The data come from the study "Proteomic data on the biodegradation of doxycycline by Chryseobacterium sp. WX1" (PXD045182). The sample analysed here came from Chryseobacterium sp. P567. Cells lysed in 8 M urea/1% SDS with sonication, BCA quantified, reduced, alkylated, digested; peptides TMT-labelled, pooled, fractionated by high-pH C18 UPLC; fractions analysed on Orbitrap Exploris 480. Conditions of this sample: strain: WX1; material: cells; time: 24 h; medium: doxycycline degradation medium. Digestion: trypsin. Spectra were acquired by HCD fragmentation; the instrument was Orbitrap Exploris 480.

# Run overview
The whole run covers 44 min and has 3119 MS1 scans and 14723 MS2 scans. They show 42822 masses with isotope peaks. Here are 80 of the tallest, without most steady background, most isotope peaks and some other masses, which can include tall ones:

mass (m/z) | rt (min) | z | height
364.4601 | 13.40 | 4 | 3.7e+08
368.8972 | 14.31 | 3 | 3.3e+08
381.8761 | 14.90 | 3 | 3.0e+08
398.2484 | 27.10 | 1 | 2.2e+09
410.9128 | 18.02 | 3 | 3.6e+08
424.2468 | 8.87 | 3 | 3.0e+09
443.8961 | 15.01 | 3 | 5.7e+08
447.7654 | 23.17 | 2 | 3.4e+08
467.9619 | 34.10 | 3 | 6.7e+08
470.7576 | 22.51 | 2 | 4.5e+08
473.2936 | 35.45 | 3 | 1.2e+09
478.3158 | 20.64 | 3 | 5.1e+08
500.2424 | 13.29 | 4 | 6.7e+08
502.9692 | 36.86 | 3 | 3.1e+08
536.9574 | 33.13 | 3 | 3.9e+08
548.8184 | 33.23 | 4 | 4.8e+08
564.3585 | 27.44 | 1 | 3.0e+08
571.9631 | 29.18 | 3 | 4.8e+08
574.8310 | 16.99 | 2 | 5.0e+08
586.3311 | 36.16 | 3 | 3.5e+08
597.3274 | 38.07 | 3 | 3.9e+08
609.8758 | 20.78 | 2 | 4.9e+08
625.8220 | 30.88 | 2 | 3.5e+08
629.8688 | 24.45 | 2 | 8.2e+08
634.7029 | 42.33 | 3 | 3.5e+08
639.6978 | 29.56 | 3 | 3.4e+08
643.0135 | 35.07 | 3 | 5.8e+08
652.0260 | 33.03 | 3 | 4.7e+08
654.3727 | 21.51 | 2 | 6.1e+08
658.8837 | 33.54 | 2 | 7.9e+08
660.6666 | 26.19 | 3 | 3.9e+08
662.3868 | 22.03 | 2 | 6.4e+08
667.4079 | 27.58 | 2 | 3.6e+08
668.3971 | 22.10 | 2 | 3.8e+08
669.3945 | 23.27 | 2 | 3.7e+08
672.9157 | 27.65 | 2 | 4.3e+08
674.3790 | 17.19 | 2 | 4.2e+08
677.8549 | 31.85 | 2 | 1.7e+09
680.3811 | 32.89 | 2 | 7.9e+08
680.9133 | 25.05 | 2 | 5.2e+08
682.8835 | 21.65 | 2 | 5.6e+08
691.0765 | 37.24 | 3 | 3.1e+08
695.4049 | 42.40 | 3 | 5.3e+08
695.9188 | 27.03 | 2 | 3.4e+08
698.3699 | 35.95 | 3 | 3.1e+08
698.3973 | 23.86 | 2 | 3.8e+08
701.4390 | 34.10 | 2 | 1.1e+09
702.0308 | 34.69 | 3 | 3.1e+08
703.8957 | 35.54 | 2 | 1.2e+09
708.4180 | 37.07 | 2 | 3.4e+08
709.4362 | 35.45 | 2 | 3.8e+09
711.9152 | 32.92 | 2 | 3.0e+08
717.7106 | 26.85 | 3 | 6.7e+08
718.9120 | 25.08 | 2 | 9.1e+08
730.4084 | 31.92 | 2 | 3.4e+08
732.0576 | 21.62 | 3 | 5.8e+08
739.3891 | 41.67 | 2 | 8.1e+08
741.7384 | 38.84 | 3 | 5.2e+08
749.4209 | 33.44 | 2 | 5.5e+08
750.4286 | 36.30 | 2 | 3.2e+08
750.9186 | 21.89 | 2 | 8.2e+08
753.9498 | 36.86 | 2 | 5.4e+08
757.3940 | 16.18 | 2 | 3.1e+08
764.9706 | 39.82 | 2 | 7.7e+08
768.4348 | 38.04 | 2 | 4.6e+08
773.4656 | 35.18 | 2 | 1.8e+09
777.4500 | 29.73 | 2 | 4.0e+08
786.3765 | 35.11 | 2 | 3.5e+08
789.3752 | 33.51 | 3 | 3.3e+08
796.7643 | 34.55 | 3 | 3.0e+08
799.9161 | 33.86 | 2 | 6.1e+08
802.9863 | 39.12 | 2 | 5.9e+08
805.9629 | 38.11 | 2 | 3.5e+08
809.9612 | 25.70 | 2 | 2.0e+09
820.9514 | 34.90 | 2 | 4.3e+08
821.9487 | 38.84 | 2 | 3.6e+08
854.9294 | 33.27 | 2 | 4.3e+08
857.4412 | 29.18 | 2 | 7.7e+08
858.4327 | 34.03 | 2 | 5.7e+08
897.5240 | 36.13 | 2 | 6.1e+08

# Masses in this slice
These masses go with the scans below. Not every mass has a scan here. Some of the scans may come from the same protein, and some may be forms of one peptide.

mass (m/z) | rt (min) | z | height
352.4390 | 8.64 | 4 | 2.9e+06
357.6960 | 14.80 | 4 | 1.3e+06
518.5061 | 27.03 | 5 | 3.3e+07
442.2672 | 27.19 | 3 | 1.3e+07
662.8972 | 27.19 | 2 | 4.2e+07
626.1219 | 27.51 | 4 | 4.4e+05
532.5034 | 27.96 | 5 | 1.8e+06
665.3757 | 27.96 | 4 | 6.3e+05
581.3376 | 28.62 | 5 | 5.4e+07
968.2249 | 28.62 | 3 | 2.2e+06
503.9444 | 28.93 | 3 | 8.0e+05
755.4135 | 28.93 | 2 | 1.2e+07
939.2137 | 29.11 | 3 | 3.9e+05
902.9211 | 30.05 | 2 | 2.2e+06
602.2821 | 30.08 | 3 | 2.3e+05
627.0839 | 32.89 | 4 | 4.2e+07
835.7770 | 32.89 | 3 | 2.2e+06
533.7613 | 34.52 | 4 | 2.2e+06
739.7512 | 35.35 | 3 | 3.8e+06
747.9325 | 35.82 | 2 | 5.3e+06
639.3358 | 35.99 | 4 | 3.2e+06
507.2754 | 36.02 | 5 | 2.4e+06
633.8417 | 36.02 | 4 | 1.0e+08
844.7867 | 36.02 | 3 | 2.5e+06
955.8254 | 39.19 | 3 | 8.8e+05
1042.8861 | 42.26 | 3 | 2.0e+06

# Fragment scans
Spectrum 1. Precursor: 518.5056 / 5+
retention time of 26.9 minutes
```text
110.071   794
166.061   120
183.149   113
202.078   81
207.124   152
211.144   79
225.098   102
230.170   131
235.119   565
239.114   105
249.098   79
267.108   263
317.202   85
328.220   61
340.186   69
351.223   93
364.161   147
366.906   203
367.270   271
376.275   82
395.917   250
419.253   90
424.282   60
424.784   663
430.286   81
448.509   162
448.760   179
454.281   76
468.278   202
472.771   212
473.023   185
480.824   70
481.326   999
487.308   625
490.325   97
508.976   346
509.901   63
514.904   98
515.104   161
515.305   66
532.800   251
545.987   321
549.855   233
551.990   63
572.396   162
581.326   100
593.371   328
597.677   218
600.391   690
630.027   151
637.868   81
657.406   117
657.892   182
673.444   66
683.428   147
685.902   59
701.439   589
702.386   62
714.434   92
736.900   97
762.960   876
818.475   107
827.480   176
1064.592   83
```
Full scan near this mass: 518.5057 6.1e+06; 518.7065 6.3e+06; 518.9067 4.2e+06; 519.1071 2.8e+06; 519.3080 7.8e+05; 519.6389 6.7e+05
Leading candidate: (+229.16)-SIGLTPHEPLESHIDK(+229.16)K(+229.16) - 99%
Peaks accounted for: 376.275 -> y1, 367.270 -> y2 2+, 424.784 -> y3 2+, 481.326 -> y4 2+, 549.855 -> y5 2+, 366.906 -> y5 3+, 593.371 -> y6 2+, 395.917 -> y6 3+, 657.892 -> y7 2+, 714.434 -> y8 2+, 762.960 -> y9 2+, 508.976 -> y9 3+, 827.480 -> y10 2+, 551.990 -> y10 3+, 597.677 -> y11 3+, 630.027 -> y12 3+, 317.202 -> b1, 430.286 -> b2, 487.308 -> b3, 600.391 -> b4, 701.439 -> b5, 468.278 -> b7 2+, 1064.592 -> b8, 532.800 -> b8 2+, 581.326 -> b9 2+, 637.868 -> b10 2+, 702.386 -> b11 2+, 818.475 -> y10-H2O 2+, 683.428 -> b5-H2O, 736.900 -> b12-H2O 2+, 572.396 -> a4, 673.444 -> a5, 514.904 -> prec-H2O 5+, 515.104 -> prec-NH3 5+, 183.149 -> int PL-CO, 207.124 -> int PH-CO, 211.144 -> int PL, 225.098 -> int SH, 235.119 -> int PH, 239.114 -> int HE-CO, 249.098 -> int HE-H2O, 267.108 -> int HE, 340.186 -> int EPL, 364.161 -> int PHE, 110.071 -> H immonium, 230.170 -> whole tag, 515.305 -> prec-NH3 5+ 13C

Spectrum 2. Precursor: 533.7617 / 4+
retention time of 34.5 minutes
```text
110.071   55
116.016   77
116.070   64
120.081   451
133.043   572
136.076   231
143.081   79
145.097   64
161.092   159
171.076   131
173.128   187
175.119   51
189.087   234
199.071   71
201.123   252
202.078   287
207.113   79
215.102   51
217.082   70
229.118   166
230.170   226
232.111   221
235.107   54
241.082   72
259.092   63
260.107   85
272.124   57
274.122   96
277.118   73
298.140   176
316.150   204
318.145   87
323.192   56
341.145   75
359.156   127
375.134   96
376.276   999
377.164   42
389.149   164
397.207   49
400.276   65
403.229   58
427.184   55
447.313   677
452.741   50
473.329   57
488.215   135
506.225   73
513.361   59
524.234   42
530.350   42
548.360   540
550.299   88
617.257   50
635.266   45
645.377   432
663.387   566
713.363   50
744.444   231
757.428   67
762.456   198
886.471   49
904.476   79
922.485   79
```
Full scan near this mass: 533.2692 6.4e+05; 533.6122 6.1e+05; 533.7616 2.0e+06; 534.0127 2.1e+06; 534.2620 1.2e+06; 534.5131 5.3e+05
Leading candidate: TSTSFEESLDLC(+57.02)VDTAK(+229.16) - 99%
Peaks accounted for: 376.276 -> y1, 447.313 -> y2, 548.360 -> y3, 663.387 -> y4, 762.456 -> y5, 922.485 -> y6, 189.087 -> b2, 377.164 -> b4, 524.234 -> b5, 530.350 -> y3-H2O, 645.377 -> y4-H2O, 323.192 -> y4-H2O 2+, 744.444 -> y5-H2O, 904.476 -> y6-H2O, 452.741 -> y6-H2O 2+, 171.076 -> b2-H2O, 272.124 -> b3-H2O, 359.156 -> b4-H2O, 506.225 -> b5-H2O, 635.266 -> b6-H2O, 161.092 -> a2, 173.128 -> int SL-CO, 199.071 -> int ES-H2O, 201.123 -> int SL, 207.113 -> int SF-CO, 215.102 -> int VD, 217.082 -> int ES, 229.118 -> int LD, 232.111 -> int C(+57.02)V-CO, 235.107 -> int SF, 241.082 -> int EE-H2O, 259.092 -> int EE, 260.107 -> int C(+57.02)V, 274.122 -> int LC(+57.02), 277.118 -> int FE, 298.140 -> int SLD-H2O, 316.150 -> int SLD, 375.134 -> int C(+57.02)VD, 389.149 -> int DLC(+57.02), 488.215 -> int DLC(+57.02)V, 120.081 -> F immonium, 133.043 -> C(cam) immonium, 230.170 -> whole tag

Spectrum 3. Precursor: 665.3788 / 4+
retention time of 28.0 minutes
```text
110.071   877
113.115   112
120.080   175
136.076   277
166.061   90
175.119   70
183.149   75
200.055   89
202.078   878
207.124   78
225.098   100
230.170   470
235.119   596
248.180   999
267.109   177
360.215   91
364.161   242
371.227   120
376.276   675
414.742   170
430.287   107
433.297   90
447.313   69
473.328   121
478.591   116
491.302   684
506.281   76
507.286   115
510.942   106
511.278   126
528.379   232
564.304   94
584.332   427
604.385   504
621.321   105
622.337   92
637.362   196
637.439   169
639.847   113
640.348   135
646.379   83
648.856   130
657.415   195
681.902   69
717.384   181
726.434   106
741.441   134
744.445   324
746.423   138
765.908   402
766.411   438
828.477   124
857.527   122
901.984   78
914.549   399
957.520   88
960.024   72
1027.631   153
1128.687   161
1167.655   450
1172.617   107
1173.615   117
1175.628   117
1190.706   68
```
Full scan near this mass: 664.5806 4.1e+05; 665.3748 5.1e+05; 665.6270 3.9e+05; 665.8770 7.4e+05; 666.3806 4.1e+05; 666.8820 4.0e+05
Leading candidate: (+229.16)-ISVQSIGLTPHEPLESHIDK(+229.16) - 99%
Peaks accounted for: 376.276 -> y1, 491.302 -> y2, 604.385 -> y3, 741.441 -> y4, 371.227 -> y4 2+, 828.477 -> y5, 414.742 -> y5 2+, 957.520 -> y6, 1167.655 -> y8, 584.332 -> y8 2+, 648.856 -> y9 2+, 717.384 -> y10 2+, 478.591 -> y10 3+, 765.908 -> y11 2+, 510.942 -> y11 3+, 430.287 -> b2, 657.415 -> b4, 744.445 -> b5, 857.527 -> b6, 914.549 -> b7, 1027.631 -> b8, 1128.687 -> b9, 681.902 -> b11 2+, 746.423 -> b12 2+, 639.847 -> y9-H2O 2+, 726.434 -> b5-H2O, 207.124 -> int PH-CO, 225.098 -> int SH, 235.119 -> int PH, 267.109 -> int HE, 364.161 -> int PHE, 110.071 -> H immonium, 230.170 -> whole tag, 511.278 -> y11 3+ 13C, 640.348 -> y9-H2O 2+ 13C, 766.411 -> y11 2+ 13C

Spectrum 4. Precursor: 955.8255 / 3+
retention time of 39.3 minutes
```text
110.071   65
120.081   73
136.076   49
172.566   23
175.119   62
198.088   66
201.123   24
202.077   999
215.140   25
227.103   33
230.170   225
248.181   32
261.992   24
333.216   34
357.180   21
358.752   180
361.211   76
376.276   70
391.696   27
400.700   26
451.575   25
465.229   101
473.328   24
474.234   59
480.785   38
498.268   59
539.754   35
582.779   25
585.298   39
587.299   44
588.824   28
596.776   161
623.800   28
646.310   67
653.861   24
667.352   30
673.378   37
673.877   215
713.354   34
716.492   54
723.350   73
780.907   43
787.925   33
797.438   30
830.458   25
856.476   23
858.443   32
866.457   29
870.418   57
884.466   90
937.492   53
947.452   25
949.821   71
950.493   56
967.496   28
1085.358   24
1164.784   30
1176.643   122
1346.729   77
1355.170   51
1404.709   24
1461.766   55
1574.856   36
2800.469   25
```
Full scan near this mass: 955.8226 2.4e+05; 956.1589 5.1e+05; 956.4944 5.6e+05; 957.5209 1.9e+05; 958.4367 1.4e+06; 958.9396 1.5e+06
Leading candidate: (+229.16)-M(+15.99)HSQ(+0.98)SFIN(+0.98)VLDGISEEDALK(+229.16)R - 70%
Peaks accounted for: 175.119 -> y1, 716.492 -> y4, 358.752 -> y4 2+, 480.785 -> y6 2+, 1176.643 -> y8, 588.824 -> y8 2+, 1346.729 -> y10, 673.877 -> y10 2+, 1461.766 -> y11, 1574.856 -> y12, 787.925 -> y12 2+, 596.776 -> b8 2+, 646.310 -> b9 2+, 1404.709 -> b10, 949.821 -> prec-H2O 3+, 110.071 -> H immonium, 120.081 -> F immonium, 230.170 -> whole tag

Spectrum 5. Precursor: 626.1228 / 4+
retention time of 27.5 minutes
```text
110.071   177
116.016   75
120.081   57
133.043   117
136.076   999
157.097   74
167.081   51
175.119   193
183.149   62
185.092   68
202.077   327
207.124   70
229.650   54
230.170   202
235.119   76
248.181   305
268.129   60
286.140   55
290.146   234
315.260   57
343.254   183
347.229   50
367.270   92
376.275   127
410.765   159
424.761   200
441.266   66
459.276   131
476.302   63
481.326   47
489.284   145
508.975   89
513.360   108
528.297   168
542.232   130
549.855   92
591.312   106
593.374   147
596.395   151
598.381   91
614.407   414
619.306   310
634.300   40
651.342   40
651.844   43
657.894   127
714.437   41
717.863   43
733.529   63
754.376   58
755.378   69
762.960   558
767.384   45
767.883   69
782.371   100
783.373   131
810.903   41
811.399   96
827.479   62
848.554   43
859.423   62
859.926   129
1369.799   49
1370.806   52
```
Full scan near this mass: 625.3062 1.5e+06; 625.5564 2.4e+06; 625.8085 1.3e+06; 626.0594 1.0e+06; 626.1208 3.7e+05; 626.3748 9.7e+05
Relative to scan 1, this peptide measures about 87.03 Da lighter. Recurring here: that scan's y4 2+, y5 2+, y6 2+, y7 2+, y8 2+, y9 2+, y9 3+ and y10 2+. Moved by the same mass, divided by the ion's charge: that scan's b2 to 343.254 (b1 here), b4 to 513.360 (b3 here), b5 to 614.407 (b4 here), b7 2+ to 424.761 (b6 2+ here), b8 2+ to 489.284 (b7 2+ here).
Leading candidate: (+229.16)-IGLTPHEPLESHIDK(+229.16)K(+229.16) - 99%
Peaks accounted for: 376.275 -> y1, 733.529 -> y2, 367.270 -> y2 2+, 848.554 -> y3, 481.326 -> y4 2+, 549.855 -> y5 2+, 593.374 -> y6 2+, 657.894 -> y7 2+, 714.437 -> y8 2+, 762.960 -> y9 2+, 508.975 -> y9 3+, 827.479 -> y10 2+, 343.254 -> b1, 513.360 -> b3, 614.407 -> b4, 424.761 -> b6 2+, 489.284 -> b7 2+, 596.395 -> b4-H2O, 315.260 -> a1, 110.071 -> H immonium, 230.170 -> whole tag

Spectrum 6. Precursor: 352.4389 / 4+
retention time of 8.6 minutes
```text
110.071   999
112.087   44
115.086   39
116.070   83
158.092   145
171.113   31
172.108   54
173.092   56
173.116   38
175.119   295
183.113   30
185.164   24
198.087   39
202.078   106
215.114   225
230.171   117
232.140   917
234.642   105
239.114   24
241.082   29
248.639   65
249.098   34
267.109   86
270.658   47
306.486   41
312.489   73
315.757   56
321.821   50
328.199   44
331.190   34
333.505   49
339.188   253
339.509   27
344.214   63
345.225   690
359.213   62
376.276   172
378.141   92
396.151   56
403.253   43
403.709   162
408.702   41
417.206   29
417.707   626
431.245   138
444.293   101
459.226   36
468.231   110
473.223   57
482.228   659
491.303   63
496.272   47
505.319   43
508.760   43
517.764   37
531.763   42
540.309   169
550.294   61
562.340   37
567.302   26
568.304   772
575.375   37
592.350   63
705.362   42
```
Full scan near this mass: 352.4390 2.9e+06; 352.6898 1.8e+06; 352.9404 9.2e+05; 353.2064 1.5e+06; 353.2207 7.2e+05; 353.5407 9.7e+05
Leading candidate: (+229.16)-NSHHEEVIGR - 99%
Peaks accounted for: 175.119 -> y1, 232.140 -> y2, 345.225 -> y3, 173.116 -> y3 2+, 444.293 -> y4, 344.214 -> b1, 431.245 -> b2, 568.304 -> b3, 705.362 -> b4, 417.707 -> b5 2+, 482.228 -> b6 2+, 321.821 -> b6 3+, 531.763 -> b7 2+, 158.092 -> y1-NH3, 215.114 -> y2-NH3, 328.199 -> y3-NH3, 550.294 -> b3-H2O, 408.702 -> b5-H2O 2+, 473.223 -> b6-H2O 2+, 403.253 -> a2, 540.309 -> a3, 171.113 -> int IG, 239.114 -> int HE-CO, 249.098 -> int HE-H2O, 267.109 -> int HE, 378.141 -> int HEE-H2O, 396.151 -> int HEE, 110.071 -> H immonium, 112.087 -> R-NH3 immonium, 230.171 -> whole tag

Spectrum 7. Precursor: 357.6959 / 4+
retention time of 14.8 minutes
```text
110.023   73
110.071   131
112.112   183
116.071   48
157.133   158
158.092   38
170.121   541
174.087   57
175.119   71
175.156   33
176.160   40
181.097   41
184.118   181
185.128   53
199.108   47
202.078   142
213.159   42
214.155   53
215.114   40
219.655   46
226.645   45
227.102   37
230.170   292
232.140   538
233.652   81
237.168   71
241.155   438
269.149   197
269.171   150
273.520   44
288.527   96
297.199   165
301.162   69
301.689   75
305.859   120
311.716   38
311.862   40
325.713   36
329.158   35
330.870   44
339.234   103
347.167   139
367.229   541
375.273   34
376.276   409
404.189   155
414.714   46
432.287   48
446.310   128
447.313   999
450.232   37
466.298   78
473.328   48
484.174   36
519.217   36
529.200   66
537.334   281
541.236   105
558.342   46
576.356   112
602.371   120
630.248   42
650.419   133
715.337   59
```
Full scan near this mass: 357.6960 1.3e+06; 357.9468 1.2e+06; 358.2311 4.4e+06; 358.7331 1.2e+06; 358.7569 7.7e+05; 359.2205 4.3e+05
Leading candidate: (+229.16)-HVAIIM(+15.99)DGNGR - 98%
Peaks accounted for: 175.119 -> y1, 232.140 -> y2, 367.229 -> b1, 184.118 -> b1 2+, 466.298 -> b2, 233.652 -> b2 2+, 537.334 -> b3, 269.171 -> b3 2+, 650.419 -> b4, 325.713 -> b4 2+, 158.092 -> y1-NH3, 215.114 -> y2-NH3, 329.158 -> y3-NH3, 339.234 -> a1, 110.071 -> H immonium, 230.170 -> whole tag

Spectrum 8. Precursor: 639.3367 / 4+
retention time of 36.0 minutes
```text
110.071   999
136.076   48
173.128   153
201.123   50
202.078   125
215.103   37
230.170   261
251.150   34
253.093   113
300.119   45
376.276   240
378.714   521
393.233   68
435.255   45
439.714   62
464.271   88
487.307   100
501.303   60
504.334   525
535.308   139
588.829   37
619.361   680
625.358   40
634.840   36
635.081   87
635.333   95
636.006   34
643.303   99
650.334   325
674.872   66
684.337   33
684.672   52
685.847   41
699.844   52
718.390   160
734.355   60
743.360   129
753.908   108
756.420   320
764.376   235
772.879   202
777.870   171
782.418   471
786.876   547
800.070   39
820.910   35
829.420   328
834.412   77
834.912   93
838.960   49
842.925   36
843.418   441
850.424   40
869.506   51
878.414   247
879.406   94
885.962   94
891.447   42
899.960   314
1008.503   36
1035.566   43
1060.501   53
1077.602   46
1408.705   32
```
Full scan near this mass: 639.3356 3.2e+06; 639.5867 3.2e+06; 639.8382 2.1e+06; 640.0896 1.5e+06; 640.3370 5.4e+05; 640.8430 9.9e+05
Leading candidate: unknown

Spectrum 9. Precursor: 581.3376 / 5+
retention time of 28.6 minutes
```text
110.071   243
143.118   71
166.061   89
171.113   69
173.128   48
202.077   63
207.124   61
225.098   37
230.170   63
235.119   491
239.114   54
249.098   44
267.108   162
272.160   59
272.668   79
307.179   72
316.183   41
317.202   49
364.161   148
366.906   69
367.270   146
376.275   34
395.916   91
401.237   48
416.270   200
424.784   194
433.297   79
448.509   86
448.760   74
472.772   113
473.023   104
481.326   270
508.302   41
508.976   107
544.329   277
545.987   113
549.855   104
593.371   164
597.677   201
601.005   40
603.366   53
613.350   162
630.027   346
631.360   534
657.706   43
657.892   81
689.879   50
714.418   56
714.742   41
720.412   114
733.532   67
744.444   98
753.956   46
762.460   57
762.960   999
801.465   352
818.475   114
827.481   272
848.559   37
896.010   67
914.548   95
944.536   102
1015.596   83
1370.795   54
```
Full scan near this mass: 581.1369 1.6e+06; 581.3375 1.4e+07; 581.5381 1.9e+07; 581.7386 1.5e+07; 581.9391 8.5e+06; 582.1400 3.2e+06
Compared with scan 1, the neutral mass is about 314.16 Da heavier. Recurring here: scan 1's y6 2+, y6 3+, y7 2+, y9 2+, y9 3+, y10 2+, y11 3+ and y12 3+. Moved by the same mass, divided by the ion's charge: scan 1's b2 to 744.444 (b5 here), b3 to 801.465 (b6 here), b4 to 914.548 (b7 here), b5 to 1015.596 (b8 here), b8 2+ to 689.879 (b11 2+ here).
Leading candidate: (+229.16)-SVQSIGLTPHEPLESHIDK(+229.16)K(+229.16) - 99%
Peaks accounted for: 376.275 -> y1, 733.532 -> y2, 367.270 -> y2 2+, 848.559 -> y3, 424.784 -> y3 2+, 481.326 -> y4 2+, 549.855 -> y5 2+, 366.906 -> y5 3+, 593.371 -> y6 2+, 395.916 -> y6 3+, 657.892 -> y7 2+, 762.960 -> y9 2+, 508.976 -> y9 3+, 827.481 -> y10 2+, 896.010 -> y11 2+, 597.677 -> y11 3+, 944.536 -> y12 2+, 630.027 -> y12 3+, 720.412 -> y15 3+, 317.202 -> b1, 416.270 -> b2, 544.329 -> b3, 631.360 -> b4, 744.444 -> b5, 801.465 -> b6, 914.548 -> b7, 1015.596 -> b8, 689.879 -> b11 2+, 753.956 -> y9-H2O 2+, 818.475 -> y10-H2O 2+, 613.350 -> b4-H2O, 603.366 -> a4, 143.118 -> int IG-CO, 171.113 -> int IG, 207.124 -> int PH-CO, 225.098 -> int SH, 235.119 -> int PH, 239.114 -> int HE-CO, 249.098 -> int HE-H2O, 267.108 -> int HE, 272.160 -> int GLT, 364.161 -> int PHE, 110.071 -> H immonium, 230.170 -> whole tag

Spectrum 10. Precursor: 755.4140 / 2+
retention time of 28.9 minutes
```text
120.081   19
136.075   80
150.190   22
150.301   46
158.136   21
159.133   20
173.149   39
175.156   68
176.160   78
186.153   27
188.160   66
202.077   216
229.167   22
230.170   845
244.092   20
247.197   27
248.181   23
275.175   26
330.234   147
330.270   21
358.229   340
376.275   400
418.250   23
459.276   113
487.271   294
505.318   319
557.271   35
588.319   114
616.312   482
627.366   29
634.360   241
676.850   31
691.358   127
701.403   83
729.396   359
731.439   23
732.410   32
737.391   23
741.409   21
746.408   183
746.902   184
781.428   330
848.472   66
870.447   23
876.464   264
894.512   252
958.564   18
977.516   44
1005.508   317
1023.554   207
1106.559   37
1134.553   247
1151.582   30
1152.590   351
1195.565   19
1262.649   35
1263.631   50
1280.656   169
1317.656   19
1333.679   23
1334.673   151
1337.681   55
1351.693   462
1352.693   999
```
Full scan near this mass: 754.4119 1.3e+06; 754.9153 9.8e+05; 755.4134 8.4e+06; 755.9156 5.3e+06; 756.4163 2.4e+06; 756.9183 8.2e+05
Leading candidate: (+229.16)-QEELFEEK(+229.16) - 99%
Peaks accounted for: 376.275 -> y1, 505.318 -> y2, 634.360 -> y3, 781.428 -> y4, 894.512 -> y5, 1023.554 -> y6, 1152.590 -> y7, 358.229 -> b1, 487.271 -> b2, 616.312 -> b3, 729.396 -> b4, 876.464 -> b5, 1005.508 -> b6, 1134.553 -> b7, 330.234 -> a1, 459.276 -> a2, 588.319 -> a3, 701.403 -> a4, 848.472 -> a5, 977.516 -> a6, 1106.559 -> a7, 746.408 -> prec-H2O 2+, 746.902 -> prec-NH3 2+, 120.081 -> F immonium, 230.170 -> whole tag

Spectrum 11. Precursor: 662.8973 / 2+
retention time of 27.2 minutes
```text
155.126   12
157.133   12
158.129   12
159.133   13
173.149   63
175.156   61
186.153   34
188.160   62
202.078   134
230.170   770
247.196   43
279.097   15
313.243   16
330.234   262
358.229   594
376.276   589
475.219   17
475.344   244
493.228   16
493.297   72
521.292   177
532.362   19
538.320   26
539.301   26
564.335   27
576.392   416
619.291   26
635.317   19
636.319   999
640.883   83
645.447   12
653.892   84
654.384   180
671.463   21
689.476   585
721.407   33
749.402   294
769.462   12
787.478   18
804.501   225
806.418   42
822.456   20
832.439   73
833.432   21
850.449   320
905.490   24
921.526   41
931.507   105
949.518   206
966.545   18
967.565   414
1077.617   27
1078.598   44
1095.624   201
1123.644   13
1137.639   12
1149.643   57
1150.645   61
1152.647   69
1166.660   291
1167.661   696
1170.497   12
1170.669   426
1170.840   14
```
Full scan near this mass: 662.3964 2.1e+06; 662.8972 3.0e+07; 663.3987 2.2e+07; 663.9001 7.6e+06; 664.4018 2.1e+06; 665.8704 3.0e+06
Leading candidate: (+229.16)-QYDITVK(+229.16) - 99%
Peaks accounted for: 376.276 -> y1, 475.344 -> y2, 576.392 -> y3, 689.476 -> y4, 804.501 -> y5, 967.565 -> y6, 358.229 -> b1, 521.292 -> b2, 636.319 -> b3, 749.402 -> b4, 850.449 -> b5, 949.518 -> b6, 671.463 -> y4-H2O, 787.478 -> y5-NH3, 619.291 -> b3-NH3, 832.439 -> b5-H2O, 931.507 -> b6-H2O, 330.234 -> a1, 493.297 -> a2, 721.407 -> a4, 822.456 -> a5, 921.526 -> a6, 653.892 -> prec-H2O 2+, 654.384 -> prec-NH3 2+, 279.097 -> int YD, 493.228 -> int YDIT, 230.170 -> whole tag

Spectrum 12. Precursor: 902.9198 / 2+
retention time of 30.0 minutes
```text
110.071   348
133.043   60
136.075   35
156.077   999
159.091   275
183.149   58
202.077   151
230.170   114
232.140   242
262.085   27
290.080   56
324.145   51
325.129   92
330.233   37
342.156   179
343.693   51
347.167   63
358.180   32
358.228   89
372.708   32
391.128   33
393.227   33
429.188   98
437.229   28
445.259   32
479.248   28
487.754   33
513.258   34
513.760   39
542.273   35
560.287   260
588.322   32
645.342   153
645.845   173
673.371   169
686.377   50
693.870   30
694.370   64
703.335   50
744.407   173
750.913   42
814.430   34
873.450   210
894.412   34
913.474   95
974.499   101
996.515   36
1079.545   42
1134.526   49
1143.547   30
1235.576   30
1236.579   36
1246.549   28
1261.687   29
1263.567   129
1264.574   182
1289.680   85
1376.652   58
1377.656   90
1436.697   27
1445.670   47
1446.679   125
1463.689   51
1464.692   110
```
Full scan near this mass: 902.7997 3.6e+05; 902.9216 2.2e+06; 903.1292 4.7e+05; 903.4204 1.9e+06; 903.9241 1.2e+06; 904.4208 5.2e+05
Leading candidate: (+229.16)-QSDIAETC(+57.02)ELSWH - 99%
Peaks accounted for: 156.077 -> y1, 342.156 -> y2, 429.188 -> y3, 542.273 -> y4, 358.228 -> b1, 445.259 -> b2, 560.287 -> b3, 673.371 -> b4, 744.407 -> b5, 873.450 -> b6, 974.499 -> b7, 1134.526 -> b8, 1263.567 -> b9, 1376.652 -> b10, 1463.689 -> b11, 324.145 -> y2-H2O, 1246.549 -> b9-NH3, 1445.670 -> b11-H2O, 330.233 -> a1, 1235.576 -> a9, 894.412 -> prec-NH3 2+, 262.085 -> int TC(+57.02), 290.080 -> int C(+57.02)E, 391.128 -> int ETC(+57.02), 110.071 -> H immonium, 133.043 -> C(cam) immonium, 159.091 -> W immonium, 230.170 -> whole tag, 1236.579 -> a9 13C, 1264.574 -> b9 13C, 1377.656 -> b10 13C

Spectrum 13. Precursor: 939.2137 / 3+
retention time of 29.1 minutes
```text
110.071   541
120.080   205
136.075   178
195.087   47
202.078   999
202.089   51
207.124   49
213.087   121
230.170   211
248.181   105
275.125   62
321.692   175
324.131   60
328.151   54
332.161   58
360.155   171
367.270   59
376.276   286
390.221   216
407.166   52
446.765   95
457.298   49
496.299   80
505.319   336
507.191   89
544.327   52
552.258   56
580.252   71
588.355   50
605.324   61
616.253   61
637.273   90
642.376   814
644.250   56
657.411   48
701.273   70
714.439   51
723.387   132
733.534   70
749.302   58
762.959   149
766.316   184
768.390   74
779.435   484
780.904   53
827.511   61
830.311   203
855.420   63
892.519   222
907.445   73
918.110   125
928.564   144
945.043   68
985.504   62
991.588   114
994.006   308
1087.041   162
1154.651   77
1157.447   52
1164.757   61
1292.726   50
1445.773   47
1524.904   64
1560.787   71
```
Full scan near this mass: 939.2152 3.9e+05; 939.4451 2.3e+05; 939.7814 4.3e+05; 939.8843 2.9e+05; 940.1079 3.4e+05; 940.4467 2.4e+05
Against scan 9, this peptide measures about 87.03 Da lighter. The peaks in common include that scan's y1, y2, y2 2+ and y9 2+. Moved by the same mass: scan 9's b3 to 457.298 (b2 here), b4 to 544.327 (b3 here), b5 to 657.411 (b4 here), b6 to 714.439 (b5 here), b7 to 827.511 (b6 here).
Leading candidate: (+229.16)-VQSIGLTPHEPLESHIDK(+229.16)K(+229.16) - 95%
Peaks accounted for: 376.276 -> y1, 733.534 -> y2, 367.270 -> y2 2+, 1524.904 -> y9, 762.959 -> y9 2+, 457.298 -> b2, 544.327 -> b3, 657.411 -> b4, 714.439 -> b5, 827.511 -> b6, 928.564 -> b7, 110.071 -> H immonium, 230.170 -> whole tag

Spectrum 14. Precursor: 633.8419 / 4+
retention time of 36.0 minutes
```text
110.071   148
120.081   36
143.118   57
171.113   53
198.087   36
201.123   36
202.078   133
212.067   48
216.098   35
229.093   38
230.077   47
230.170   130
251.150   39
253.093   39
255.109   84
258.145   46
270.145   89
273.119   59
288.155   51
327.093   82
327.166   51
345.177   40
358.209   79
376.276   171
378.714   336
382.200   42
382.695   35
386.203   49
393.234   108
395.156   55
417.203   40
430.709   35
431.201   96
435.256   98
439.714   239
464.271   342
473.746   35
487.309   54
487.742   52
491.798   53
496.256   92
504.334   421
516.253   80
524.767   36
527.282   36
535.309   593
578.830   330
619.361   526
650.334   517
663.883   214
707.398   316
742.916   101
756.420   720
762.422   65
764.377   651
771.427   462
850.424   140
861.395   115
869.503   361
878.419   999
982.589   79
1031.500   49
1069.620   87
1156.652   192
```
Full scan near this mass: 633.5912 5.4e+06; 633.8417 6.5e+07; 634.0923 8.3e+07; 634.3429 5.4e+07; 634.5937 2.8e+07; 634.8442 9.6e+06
Leading candidate: (+229.16)-YAADNNLGASGISSLLHDQK(+229.16) - 99%
Peaks accounted for: 376.276 -> y1, 504.334 -> y2, 619.361 -> y3, 756.420 -> y4, 378.714 -> y4 2+, 869.503 -> y5, 435.256 -> y5 2+, 982.589 -> y6, 491.798 -> y6 2+, 1069.620 -> y7, 1156.652 -> y8, 578.830 -> y8 2+, 663.883 -> y10 2+, 707.398 -> y11 2+, 742.916 -> y12 2+, 771.427 -> y13 2+, 393.234 -> b1, 464.271 -> b2, 535.309 -> b3, 650.334 -> b4, 764.377 -> b5, 878.419 -> b6, 487.309 -> y2-NH3, 762.422 -> y13-H2O 2+, 861.395 -> b6-NH3, 1031.500 -> b8-NH3, 850.424 -> a6, 143.118 -> int LG-CO, 171.113 -> int LG, 198.087 -> int GAS-H2O, 201.123 -> int IS, 216.098 -> int GAS, 229.093 -> int NN, 230.077 -> int DN, 251.150 -> int LH, 253.093 -> int HD, 258.145 -> int SGI, 270.145 -> int ISS-H2O, 273.119 -> int GASG, 288.155 -> int ISS, 345.177 -> int SGIS, 110.071 -> H immonium, 230.170 -> whole tag

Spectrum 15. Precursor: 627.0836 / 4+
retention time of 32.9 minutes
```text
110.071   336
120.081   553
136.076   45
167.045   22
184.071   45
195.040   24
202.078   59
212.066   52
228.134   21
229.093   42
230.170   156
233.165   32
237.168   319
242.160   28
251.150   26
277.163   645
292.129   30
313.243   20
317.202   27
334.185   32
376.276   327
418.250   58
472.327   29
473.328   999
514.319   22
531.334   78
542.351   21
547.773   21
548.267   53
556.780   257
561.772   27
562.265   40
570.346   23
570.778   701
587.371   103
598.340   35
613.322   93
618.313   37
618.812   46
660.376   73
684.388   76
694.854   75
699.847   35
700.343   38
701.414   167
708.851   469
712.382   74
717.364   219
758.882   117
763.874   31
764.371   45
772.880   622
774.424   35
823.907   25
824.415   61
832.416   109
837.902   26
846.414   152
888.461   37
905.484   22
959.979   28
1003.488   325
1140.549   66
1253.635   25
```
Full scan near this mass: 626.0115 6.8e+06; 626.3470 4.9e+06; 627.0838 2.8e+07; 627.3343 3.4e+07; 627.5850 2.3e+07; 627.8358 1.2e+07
Leading candidate: (+229.16)-STIENNDHLYQFINNPK(+229.16) - 99%
Peaks accounted for: 376.276 -> y1, 473.328 -> y2, 237.168 -> y2 2+, 587.371 -> y3, 701.414 -> y4, 317.202 -> b1, 418.250 -> b2, 531.334 -> b3, 660.376 -> b4, 774.424 -> b5, 888.461 -> b6, 1003.488 -> b7, 1140.549 -> b8, 570.778 -> b8 2+, 1253.635 -> b9, 708.851 -> b10 2+, 772.880 -> b11 2+, 846.414 -> b12 2+, 959.979 -> b14 2+, 570.346 -> y3-NH3, 684.388 -> y4-NH3, 561.772 -> b8-H2O 2+, 562.265 -> b8-NH3 2+, 618.313 -> b9-H2O 2+, 618.812 -> b9-NH3 2+, 699.847 -> b10-H2O 2+, 700.343 -> b10-NH3 2+, 763.874 -> b11-H2O 2+, 764.371 -> b11-NH3 2+, 837.902 -> b12-NH3 2+, 228.134 -> int IN, 229.093 -> int NN, 251.150 -> int HL, 292.129 -> int YQ, 110.071 -> H immonium, 120.081 -> F immonium, 136.076 -> Y immonium, 230.170 -> whole tag

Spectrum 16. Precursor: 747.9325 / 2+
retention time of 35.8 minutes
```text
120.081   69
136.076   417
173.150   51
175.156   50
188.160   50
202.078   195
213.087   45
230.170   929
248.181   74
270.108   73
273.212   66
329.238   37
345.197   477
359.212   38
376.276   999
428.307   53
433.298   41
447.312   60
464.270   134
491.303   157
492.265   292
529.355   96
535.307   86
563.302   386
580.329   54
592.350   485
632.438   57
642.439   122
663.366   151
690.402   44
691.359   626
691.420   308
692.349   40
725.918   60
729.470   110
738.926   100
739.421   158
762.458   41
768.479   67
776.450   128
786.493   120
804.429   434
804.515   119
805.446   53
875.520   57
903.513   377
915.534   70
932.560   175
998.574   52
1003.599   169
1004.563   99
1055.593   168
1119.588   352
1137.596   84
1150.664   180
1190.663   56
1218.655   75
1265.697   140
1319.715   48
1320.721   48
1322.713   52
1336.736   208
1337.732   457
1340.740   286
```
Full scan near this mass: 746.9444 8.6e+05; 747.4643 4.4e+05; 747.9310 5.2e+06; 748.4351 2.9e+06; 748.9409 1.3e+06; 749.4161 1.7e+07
Leading candidate: (+229.16)-DFAQLVTDK(+229.16) - 99%
Peaks accounted for: 376.276 -> y1, 491.303 -> y2, 592.350 -> y3, 691.420 -> y4, 932.560 -> y6, 1003.599 -> y7, 1150.664 -> y8, 345.197 -> b1, 492.265 -> b2, 563.302 -> b3, 691.359 -> b4, 903.513 -> b6, 1004.563 -> b7, 1119.588 -> b8, 786.493 -> y5-H2O, 915.534 -> y6-NH3, 464.270 -> a2, 535.307 -> a3, 663.366 -> a4, 875.520 -> a6, 738.926 -> prec-H2O 2+, 739.421 -> prec-NH3 2+, 120.081 -> F immonium, 230.170 -> whole tag

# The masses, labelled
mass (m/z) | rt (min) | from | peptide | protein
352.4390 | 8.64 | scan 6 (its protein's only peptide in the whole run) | (+229.16)-NSHHEEVIGR | MgtC/SapB family protein (A0A411DNF6) (rests on one peptide)
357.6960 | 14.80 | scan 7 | (+229.16)-HVAIIM(+15.99)DGNGR | Isoprenyl transferase (A0A411DNU1)
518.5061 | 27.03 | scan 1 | (+229.16)-SIGLTPHEPLESHIDK(+229.16)K(+229.16) | Ribosome-associated translation inhibitor RaiA (A0A411DI38)
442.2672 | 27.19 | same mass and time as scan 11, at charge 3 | (+229.16)-QYDITVK(+229.16) | polA
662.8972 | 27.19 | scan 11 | (+229.16)-QYDITVK(+229.16) | polA
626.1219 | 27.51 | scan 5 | (+229.16)-IGLTPHEPLESHIDK(+229.16)K(+229.16) | Ribosome-associated translation inhibitor RaiA (A0A411DI38)
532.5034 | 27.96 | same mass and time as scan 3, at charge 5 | (+229.16)-ISVQSIGLTPHEPLESHIDK(+229.16) | Ribosome-associated translation inhibitor RaiA (A0A411DI38)
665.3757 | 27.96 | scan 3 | (+229.16)-ISVQSIGLTPHEPLESHIDK(+229.16) | Ribosome-associated translation inhibitor RaiA (A0A411DI38)
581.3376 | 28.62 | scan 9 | (+229.16)-SVQSIGLTPHEPLESHIDK(+229.16)K(+229.16) | Ribosome-associated translation inhibitor RaiA (A0A411DI38)
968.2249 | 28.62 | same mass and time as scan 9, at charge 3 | (+229.16)-SVQSIGLTPHEPLESHIDK(+229.16)K(+229.16) | Ribosome-associated translation inhibitor RaiA (A0A411DI38)
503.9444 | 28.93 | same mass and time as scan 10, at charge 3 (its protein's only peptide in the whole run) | (+229.16)-QEELFEEK(+229.16) | DNA polymerase III subunit alpha (A0A411DLM8) (rests on one peptide)
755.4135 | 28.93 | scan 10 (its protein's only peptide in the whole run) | (+229.16)-QEELFEEK(+229.16) | DNA polymerase III subunit alpha (A0A411DLM8) (rests on one peptide)
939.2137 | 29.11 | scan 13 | (+229.16)-VQSIGLTPHEPLESHIDK(+229.16)K(+229.16) | Ribosome-associated translation inhibitor RaiA (A0A411DI38)
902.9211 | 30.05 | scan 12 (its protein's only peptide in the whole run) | (+229.16)-QSDIAETC(+57.02)ELSWH | trpS (rests on one peptide)
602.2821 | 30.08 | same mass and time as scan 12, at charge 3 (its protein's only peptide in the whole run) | (+229.16)-QSDIAETC(+57.02)ELSWH | trpS (rests on one peptide)
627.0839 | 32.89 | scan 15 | (+229.16)-STIENNDHLYQFINNPK(+229.16) | polA
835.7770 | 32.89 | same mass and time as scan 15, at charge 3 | (+229.16)-STIENNDHLYQFINNPK(+229.16) | polA
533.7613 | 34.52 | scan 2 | TSTSFEESLDLC(+57.02)VDTAK(+229.16) | a variant or close relative of Ribosome-associated translation inhibitor RaiA (A0A411DI38)
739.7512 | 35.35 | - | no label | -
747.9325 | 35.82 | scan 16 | (+229.16)-DFAQLVTDK(+229.16) | polA
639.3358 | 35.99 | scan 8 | no label | -
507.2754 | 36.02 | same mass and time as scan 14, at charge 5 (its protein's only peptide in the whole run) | (+229.16)-YAADNNLGASGISSLLHDQK(+229.16) | DUF937 domain-containing protein (A0A411DLC9) (rests on one peptide)
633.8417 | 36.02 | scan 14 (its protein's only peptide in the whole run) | (+229.16)-YAADNNLGASGISSLLHDQK(+229.16) | DUF937 domain-containing protein (A0A411DLC9) (rests on one peptide)
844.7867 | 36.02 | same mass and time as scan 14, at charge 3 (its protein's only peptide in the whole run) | (+229.16)-YAADNNLGASGISSLLHDQK(+229.16) | DUF937 domain-containing protein (A0A411DLC9) (rests on one peptide)
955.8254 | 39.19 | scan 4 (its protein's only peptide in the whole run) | (+229.16)-M(+15.99)HSQ(+0.98)SFIN(+0.98)VLDGISEEDALK(+229.16)R (uncertain) | DinB family protein (A0A411DM56), if the peptide is right (rests on one peptide)
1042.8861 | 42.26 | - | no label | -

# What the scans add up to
- Scans 1, 2, 3, 5, 9 and 13: 6 peptides of Ribosome-associated translation inhibitor RaiA (EU348_02205, A0A411DI38, Chryseobacterium indologenes) or of its close relatives.
- Scans 11, 15 and 16: 3 peptides of DNA polymerase I (polA, A0A411DN72, Chryseobacterium indologenes). These scans cover residues 142-150, 343-359 and 446-452 of its 944 residues.